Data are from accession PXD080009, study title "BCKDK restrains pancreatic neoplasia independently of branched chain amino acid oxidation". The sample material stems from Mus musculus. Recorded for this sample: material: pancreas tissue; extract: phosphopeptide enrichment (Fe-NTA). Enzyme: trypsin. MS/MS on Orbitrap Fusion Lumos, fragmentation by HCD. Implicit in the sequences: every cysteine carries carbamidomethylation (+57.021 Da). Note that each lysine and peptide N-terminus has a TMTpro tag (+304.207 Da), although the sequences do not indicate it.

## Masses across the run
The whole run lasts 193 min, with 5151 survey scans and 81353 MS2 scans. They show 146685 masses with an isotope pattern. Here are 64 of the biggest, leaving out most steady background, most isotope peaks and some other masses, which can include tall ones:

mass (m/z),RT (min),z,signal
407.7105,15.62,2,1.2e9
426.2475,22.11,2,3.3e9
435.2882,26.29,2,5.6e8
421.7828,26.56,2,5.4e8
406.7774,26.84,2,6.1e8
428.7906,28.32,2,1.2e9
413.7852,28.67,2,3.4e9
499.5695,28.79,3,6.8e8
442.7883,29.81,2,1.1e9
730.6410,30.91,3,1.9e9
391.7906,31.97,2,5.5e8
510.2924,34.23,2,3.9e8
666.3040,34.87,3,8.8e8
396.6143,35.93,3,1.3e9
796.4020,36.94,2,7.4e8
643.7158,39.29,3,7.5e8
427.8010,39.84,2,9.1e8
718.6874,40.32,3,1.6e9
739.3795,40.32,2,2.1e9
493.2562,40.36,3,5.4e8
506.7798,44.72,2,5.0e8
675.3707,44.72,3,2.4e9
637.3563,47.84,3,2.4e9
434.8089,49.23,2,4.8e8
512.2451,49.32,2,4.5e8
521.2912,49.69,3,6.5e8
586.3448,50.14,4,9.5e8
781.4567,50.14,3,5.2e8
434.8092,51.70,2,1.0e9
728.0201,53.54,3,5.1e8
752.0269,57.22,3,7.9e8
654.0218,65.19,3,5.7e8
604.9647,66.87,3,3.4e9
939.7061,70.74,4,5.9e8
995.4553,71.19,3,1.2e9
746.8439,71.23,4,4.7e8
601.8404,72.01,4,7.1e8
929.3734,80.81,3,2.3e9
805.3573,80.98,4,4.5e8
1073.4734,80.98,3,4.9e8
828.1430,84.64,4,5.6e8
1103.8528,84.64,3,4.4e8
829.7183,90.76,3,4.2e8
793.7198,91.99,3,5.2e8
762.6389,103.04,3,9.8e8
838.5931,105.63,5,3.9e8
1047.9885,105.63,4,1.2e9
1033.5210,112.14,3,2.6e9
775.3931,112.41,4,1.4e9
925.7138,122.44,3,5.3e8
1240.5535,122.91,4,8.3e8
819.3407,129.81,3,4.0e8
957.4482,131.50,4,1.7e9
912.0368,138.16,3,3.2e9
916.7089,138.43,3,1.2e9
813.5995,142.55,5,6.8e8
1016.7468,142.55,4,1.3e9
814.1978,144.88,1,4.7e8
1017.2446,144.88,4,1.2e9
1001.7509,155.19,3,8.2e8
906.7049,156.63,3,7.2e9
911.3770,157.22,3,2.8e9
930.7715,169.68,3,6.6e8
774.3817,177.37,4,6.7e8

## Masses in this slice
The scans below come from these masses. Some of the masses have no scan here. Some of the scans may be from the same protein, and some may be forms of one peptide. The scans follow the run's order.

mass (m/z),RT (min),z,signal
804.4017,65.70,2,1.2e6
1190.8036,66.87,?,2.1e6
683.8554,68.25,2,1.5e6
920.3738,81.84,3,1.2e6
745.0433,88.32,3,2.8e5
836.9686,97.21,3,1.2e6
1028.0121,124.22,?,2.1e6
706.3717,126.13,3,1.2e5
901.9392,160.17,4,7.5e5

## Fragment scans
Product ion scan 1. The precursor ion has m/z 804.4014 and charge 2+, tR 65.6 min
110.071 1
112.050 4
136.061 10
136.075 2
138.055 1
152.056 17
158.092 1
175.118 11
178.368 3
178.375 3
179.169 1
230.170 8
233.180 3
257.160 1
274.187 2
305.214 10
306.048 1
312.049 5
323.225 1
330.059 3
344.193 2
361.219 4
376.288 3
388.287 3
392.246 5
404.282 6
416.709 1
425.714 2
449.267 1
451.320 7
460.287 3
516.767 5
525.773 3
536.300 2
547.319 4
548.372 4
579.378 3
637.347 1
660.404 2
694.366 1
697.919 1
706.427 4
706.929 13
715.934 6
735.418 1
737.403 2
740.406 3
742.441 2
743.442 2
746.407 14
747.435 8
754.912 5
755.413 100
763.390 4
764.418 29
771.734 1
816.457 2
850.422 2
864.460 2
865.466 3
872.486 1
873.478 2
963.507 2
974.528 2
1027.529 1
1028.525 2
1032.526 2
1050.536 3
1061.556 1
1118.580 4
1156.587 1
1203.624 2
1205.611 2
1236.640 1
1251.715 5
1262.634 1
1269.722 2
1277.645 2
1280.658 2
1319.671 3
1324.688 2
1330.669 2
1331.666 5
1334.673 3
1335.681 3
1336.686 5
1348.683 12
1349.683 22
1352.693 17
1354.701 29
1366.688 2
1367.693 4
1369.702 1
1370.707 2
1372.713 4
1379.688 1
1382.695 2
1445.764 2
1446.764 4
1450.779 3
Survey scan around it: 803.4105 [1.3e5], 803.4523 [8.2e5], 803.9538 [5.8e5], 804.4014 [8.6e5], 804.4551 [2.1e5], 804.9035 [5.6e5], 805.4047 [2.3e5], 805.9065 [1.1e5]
Candidate: SGSTGS[Phospho]SLSVSVR
Posterior probability: 0.98
Not ruled out: none found
Source protein: Brefeldin A-inhibited guanine nucleotide-exchange protein 3 (Arfgef3, Q3UGY8)
Annotation: precursor-H3PO4++ at 755.413, y1 at 175.118, cleaved tag at 305.214, y7 at 747.435, b1 at 392.246, y12-H3PO4 at 1118.580, y5 at 547.319, y3 at 361.219, b6-H3PO4 at 763.390, b9-H3PO4 at 1050.536, y4 at 460.287, b7-H3PO4 at 850.422, y6 at 660.404, y9-H3PO4 at 873.478, b8-H3PO4 at 963.507, y10-H3PO4 at 974.528, y3-NH3 at 344.193, y2 at 274.187, b3 at 536.300, y8-H3PO4 at 816.457, y11-H3PO4 at 1061.556, b4 at 637.347, b2 at 449.267, y1-NH3 at 158.092, b11-H3PO4 at 1236.640, b5 at 694.366, y2-NH3 at 257.160

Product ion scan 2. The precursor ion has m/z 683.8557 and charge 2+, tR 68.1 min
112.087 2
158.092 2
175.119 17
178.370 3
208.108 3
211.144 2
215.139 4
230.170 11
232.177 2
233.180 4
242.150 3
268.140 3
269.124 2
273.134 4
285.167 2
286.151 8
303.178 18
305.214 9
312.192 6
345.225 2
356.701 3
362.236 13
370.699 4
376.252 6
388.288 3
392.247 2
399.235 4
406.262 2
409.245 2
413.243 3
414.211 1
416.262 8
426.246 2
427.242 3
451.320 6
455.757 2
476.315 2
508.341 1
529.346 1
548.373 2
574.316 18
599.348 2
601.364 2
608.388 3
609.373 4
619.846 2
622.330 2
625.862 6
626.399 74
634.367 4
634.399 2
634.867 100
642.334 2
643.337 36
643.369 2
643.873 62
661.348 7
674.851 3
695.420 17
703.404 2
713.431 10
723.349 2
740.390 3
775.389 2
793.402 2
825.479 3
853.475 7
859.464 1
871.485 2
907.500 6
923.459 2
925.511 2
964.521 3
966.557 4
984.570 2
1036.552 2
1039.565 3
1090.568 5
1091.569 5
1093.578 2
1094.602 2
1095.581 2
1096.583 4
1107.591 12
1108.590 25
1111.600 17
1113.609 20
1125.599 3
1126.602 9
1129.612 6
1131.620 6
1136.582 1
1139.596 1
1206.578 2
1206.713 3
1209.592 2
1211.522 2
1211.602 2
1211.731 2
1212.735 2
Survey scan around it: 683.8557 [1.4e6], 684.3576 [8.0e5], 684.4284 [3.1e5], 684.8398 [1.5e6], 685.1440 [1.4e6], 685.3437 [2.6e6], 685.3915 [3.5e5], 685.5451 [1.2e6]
Candidate: GPDS[Phospho]PLLQR
Posterior probability: 0.99
Not ruled out: none found
Source protein: Brefeldin A-inhibited guanine nucleotide-exchange protein 3 (Arfgef3, Q3UGY8)
Annotation: precursor-H3PO4++ at 634.867, y5 at 626.399, b4-H3PO4 at 643.337, y2 at 303.178, b3 at 574.316, y6-H3PO4 at 695.420, y1 at 175.119, b1 at 362.236, cleaved tag at 305.214, y3 at 416.262, y2-NH3 at 286.151, b6-H3PO4 at 853.475, y8-H3PO4 at 907.500, b7-H3PO4 at 966.557, y5-NH3 at 609.373, y3-NH3 at 399.235, LQ internal at 242.150, precursor-H2O++ at 674.851, b5-H3PO4 at 740.390, y6 at 793.402, y1-NH3 at 158.092, y2-H2O at 285.167, PL internal at 211.144, y6-H2O at 775.389, immonium R-NH3 at 112.087, y4 at 529.346

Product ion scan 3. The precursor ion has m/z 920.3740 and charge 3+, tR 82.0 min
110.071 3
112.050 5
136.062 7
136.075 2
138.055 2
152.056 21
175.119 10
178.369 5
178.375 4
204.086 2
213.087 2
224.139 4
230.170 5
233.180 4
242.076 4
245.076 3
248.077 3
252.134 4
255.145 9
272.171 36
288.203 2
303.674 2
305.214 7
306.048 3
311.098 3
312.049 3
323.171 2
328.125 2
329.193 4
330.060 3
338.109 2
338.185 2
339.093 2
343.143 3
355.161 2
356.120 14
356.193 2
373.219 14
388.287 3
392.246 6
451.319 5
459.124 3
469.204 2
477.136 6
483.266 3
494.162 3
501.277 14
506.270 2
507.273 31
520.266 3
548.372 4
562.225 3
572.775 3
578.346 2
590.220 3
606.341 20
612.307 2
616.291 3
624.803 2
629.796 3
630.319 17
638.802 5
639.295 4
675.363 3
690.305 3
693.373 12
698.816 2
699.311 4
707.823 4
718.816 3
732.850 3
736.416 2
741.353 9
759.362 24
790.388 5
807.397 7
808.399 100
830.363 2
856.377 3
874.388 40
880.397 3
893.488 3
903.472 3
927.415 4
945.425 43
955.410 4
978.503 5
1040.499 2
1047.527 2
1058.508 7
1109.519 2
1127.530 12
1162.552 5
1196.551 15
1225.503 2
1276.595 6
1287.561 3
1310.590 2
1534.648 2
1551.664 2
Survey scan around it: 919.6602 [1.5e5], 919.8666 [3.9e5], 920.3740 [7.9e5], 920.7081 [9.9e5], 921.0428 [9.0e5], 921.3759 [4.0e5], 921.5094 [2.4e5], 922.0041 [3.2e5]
Candidate: SDVSDIGS[Phospho]DNCS[Phospho]LADEEQTPR
Posterior probability: 0.99
Not ruled out: none found
Source protein: Brefeldin A-inhibited guanine nucleotide-exchange protein 3 (Arfgef3, Q3UGY8)
Annotation: b5 at 808.399, y8 at 945.425, y7 at 874.388, y2 at 272.171, b2 at 507.273, y6 at 759.362, b3 at 606.341, y5 at 630.319, y4 at 501.277, y3 at 373.219, b4 at 693.373, y10-H3PO4 at 1127.530, y1 at 175.119, y2-NH3 at 255.145, y6-H2O at 741.353, y9 at 1058.508, cleaved tag at 305.214, b10-H3PO4 at 1276.595, b1 at 392.246, b5-H2O at 790.388, b9-H3PO4 at 1162.552, b7 at 978.503, y8-H2O at 927.415, DE internal at 245.076, b6-H2O at 903.472, y7-H2O at 856.377, y11-H3PO4 at 1287.561, y4-H2O at 483.266, b4-H2O at 675.363, y5-H2O at 612.307, IGS[Phospho] internal at 338.109, b8-H3PO4 at 1047.527, a3 at 578.346, y3-NH3 at 356.193, y10 at 1225.503, y9-H2O at 1040.499

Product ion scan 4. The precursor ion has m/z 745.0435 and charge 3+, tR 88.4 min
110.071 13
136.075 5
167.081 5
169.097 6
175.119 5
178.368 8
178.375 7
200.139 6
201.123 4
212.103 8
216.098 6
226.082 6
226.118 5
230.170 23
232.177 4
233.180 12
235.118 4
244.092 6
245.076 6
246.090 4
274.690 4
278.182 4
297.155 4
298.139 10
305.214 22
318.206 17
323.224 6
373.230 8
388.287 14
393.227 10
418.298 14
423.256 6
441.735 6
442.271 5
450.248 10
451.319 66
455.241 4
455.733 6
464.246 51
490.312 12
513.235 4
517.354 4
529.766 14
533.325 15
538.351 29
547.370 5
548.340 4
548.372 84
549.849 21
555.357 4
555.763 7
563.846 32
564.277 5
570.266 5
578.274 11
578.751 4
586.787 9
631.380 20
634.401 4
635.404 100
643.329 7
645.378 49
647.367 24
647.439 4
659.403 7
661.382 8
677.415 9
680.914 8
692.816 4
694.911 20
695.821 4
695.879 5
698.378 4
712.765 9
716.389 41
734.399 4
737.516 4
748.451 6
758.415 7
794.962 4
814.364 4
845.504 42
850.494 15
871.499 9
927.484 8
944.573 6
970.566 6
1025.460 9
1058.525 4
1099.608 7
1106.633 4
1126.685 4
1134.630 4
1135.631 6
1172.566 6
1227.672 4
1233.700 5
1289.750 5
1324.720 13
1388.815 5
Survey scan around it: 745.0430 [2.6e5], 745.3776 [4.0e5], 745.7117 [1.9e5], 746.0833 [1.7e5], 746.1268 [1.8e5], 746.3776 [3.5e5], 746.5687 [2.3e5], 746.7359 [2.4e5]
Candidate: LDNS[Phospho]PNMNISQPSK
Posterior probability: 0.99
Not ruled out: none found
Source protein: Nuclear receptor coactivator 3 (Ncoa3, O09000)
Annotation: y3 at 635.404, y1 at 451.319, b4-H3PO4 at 716.389, y2 at 538.351, b3 at 647.367, cleaved tag at 305.214, y3++ at 318.206, b2 at 533.325, y5 at 850.494, b1 at 418.298, b6 at 1025.460, b6-H3PO4 at 927.484, y4-H2O++ at 373.230, b8-H3PO4 at 1172.566, PNMNI internal at 570.266, b4 at 814.364, b7-H3PO4 at 1058.525

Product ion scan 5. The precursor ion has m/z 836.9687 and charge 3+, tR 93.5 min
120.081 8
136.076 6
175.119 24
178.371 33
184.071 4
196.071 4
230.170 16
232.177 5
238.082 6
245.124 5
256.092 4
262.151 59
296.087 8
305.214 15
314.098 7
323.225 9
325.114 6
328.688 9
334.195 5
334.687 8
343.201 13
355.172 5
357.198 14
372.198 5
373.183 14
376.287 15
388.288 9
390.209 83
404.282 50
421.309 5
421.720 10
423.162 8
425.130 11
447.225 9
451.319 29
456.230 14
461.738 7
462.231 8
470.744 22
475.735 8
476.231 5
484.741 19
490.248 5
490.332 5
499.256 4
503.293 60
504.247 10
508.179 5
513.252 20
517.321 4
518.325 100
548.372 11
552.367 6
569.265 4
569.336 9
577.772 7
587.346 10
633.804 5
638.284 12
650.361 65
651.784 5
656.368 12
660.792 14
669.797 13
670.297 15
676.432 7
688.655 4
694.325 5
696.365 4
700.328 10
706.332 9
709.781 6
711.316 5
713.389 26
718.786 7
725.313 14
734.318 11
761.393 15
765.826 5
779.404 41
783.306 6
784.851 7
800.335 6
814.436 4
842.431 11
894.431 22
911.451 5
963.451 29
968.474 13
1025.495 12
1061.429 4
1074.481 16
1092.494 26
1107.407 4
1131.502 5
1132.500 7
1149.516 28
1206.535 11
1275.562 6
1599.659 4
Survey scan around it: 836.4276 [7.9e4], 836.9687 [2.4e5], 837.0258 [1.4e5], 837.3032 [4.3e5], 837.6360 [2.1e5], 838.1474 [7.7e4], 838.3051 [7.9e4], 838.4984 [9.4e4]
Candidate: AM[Oxidation]QDS[Phospho]PEEEECGEMGS[Phospho]SR
Posterior probability: 0.60
Not ruled out: none found
Source protein: Mas-related G-protein coupled receptor member B1 (Mrgprb1, Q3UG61), if the peptide is right
Annotation: y2 at 262.151, y1 at 175.119, cleaved tag at 305.214, b3-CH4SO at 587.346, y2-NH3 at 245.124

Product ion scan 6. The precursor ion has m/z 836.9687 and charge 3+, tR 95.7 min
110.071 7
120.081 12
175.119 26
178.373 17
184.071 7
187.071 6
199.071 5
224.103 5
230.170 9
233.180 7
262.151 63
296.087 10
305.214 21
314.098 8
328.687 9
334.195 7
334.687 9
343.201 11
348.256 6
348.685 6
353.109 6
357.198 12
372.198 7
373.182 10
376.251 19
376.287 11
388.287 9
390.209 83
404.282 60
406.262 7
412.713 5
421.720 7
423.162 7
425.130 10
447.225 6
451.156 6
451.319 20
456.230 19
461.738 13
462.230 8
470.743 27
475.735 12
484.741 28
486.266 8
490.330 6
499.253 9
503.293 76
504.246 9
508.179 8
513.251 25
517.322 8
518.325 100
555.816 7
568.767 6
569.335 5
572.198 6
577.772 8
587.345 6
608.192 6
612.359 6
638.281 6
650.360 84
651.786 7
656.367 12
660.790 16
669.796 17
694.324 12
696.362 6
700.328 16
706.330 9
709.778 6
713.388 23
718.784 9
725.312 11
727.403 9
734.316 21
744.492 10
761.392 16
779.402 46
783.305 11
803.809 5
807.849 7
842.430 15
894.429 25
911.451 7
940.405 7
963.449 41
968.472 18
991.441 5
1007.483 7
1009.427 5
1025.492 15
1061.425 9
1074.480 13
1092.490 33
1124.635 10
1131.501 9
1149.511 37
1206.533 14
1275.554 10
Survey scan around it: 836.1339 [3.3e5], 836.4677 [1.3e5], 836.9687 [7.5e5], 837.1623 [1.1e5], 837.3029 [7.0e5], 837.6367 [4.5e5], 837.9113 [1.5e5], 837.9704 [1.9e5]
Candidate: AMQDS[Phospho]PEEEECGEM[Oxidation]GS[Phospho]SR
Posterior probability: 0.30
Not ruled out: AM[Oxidation]QDS[Phospho]PEEEECGEMGS[Phospho]SR 0.25
Source protein: Mas-related G-protein coupled receptor member B1 (Mrgprb1, Q3UG61), if the peptide is right
Annotation (first sequence): y2 at 262.151, y1 at 175.119, cleaved tag at 305.214, b1 at 376.251, a1 at 348.256

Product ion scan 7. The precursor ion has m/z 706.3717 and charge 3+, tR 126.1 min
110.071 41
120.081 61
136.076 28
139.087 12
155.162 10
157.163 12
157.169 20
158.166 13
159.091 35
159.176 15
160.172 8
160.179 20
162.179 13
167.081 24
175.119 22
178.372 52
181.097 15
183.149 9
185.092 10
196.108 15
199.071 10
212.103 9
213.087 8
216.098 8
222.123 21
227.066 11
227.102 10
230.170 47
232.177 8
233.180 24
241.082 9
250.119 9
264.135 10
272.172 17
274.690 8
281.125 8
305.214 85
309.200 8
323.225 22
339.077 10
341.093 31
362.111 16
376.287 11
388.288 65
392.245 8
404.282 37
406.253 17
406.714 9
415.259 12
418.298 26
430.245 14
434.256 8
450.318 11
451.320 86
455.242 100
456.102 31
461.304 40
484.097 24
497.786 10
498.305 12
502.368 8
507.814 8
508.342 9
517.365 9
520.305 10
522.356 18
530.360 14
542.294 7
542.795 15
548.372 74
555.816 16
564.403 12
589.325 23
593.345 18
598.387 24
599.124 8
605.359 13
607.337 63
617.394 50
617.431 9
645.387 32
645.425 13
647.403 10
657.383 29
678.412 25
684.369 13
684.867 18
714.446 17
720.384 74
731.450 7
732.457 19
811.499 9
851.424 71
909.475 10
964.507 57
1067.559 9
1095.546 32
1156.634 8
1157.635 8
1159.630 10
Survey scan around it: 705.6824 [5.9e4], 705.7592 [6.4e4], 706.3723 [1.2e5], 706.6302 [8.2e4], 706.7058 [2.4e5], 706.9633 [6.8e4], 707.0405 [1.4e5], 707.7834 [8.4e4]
Candidate: VGSGDMLMLPPS[Phospho]PK
Posterior probability: 0.99
Not ruled out: none found
Source protein: Brefeldin A-inhibited guanine nucleotide-exchange protein 3 (Arfgef3, Q3UGY8)
Annotation: y5++ at 455.242, y1 at 451.320, cleaved tag at 305.214, y2 at 548.372, b5 at 720.384, b6 at 851.424, b7 at 964.507, y3-H3PO4 at 617.394, b2 at 461.304, b1 at 404.282, b8 at 1095.546, y4-H3PO4 at 714.446, y5-H3PO4++ at 406.253, PPS[Phospho] internal at 362.111, y2-H2O at 530.360, b4 at 605.359, a1 at 376.287, y5 at 909.475, y5-H3PO4 at 811.499, a8 at 1067.559, y4++ at 406.714, y3-H3PO4++ at 309.200, y2++ at 274.690

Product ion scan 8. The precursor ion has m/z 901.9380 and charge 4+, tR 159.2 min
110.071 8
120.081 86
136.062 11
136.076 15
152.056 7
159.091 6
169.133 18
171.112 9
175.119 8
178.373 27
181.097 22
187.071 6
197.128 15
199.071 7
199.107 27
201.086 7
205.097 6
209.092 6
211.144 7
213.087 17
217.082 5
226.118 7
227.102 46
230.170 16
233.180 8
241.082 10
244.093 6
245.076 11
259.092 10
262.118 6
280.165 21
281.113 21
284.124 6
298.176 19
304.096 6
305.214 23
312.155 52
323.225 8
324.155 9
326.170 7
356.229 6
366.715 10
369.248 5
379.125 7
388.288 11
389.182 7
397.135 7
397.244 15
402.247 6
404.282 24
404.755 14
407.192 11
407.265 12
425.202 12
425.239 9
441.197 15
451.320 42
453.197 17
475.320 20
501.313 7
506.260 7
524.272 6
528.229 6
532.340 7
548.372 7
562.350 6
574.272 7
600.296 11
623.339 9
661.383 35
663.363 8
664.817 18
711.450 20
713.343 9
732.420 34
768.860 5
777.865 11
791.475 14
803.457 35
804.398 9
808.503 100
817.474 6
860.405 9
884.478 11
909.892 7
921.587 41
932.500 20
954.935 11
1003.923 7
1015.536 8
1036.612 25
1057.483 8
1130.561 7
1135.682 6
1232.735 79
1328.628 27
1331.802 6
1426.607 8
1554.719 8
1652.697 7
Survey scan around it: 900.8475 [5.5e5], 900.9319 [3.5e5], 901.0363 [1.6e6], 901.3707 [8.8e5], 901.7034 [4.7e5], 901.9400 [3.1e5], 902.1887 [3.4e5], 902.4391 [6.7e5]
Candidate: VAGEAAET[Phospho]DS[Phospho]EPEPEPTVVPVDLPPLVVQR
Posterior probability: 0.90
Not ruled out: none found
Source protein: Biogenesis of lysosome-related organelles complex 1 subunit 3 (Bloc1s3, Q5U5M8)
Annotation: y7 at 808.503, y11 at 1232.735, PVD internal at 312.155, y8 at 921.587, b4 at 661.383, b6 at 803.457, b5 at 732.420, y9 at 1036.612, b1 at 404.282, cleaved tag at 305.214, PTV-H2O internal at 280.165, y6 at 711.450, b2 at 475.320, b7 at 932.500, PTV internal at 298.176, EPEP internal at 453.197, PTVV internal at 397.244, y7++ at 404.755, y7-NH3 at 791.475, PEPT internal at 425.202, PPLV internal at 407.265, PEPTVV internal at 623.339, PEP internal at 324.155, PVDL internal at 425.239, b8-H3PO4 at 1015.536, b11-H3PO4 at 1426.607, y1 at 175.119, b9-H3PO4 at 1130.561, b13-H3PO4 at 1652.697, b3 at 532.340, y4 at 501.313, DLP internal at 326.170, y6++ at 356.229, y12 at 1331.802, PEPTV internal at 524.272, y10 at 1135.682, y3 at 402.247

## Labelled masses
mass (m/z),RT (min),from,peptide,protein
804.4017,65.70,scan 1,SGSTGS[Phospho]SLSVSVR,Arfgef3
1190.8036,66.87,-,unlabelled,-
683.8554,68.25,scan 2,GPDS[Phospho]PLLQR,Arfgef3
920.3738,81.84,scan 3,SDVSDIGS[Phospho]DNCS[Phospho]LADEEQTPR,Arfgef3
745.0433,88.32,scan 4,LDNS[Phospho]PNMNISQPSK,Ncoa3
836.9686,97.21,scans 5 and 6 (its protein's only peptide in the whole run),AM[Oxidation]QDS[Phospho]PEEEECGEMGS[Phospho]SR (uncertain),"Mrgprb1, if the peptide is right (rests on one peptide)"
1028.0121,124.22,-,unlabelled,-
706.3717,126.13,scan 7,VGSGDMLMLPPS[Phospho]PK,Arfgef3
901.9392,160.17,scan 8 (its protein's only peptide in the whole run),VAGEAAET[Phospho]DS[Phospho]EPEPEPTVVPVDLPPLVVQR,Bloc1s3 (rests on one peptide)

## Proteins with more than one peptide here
- Scans 1, 2, 3 and 7: 4 peptides of Brefeldin A-inhibited guanine nucleotide-exchange protein 3 (Arfgef3, Q3UGY8). These scans cover residues 621-641, 1973-1986, 2051-2059 and 2088-2100 of its 2170 residues.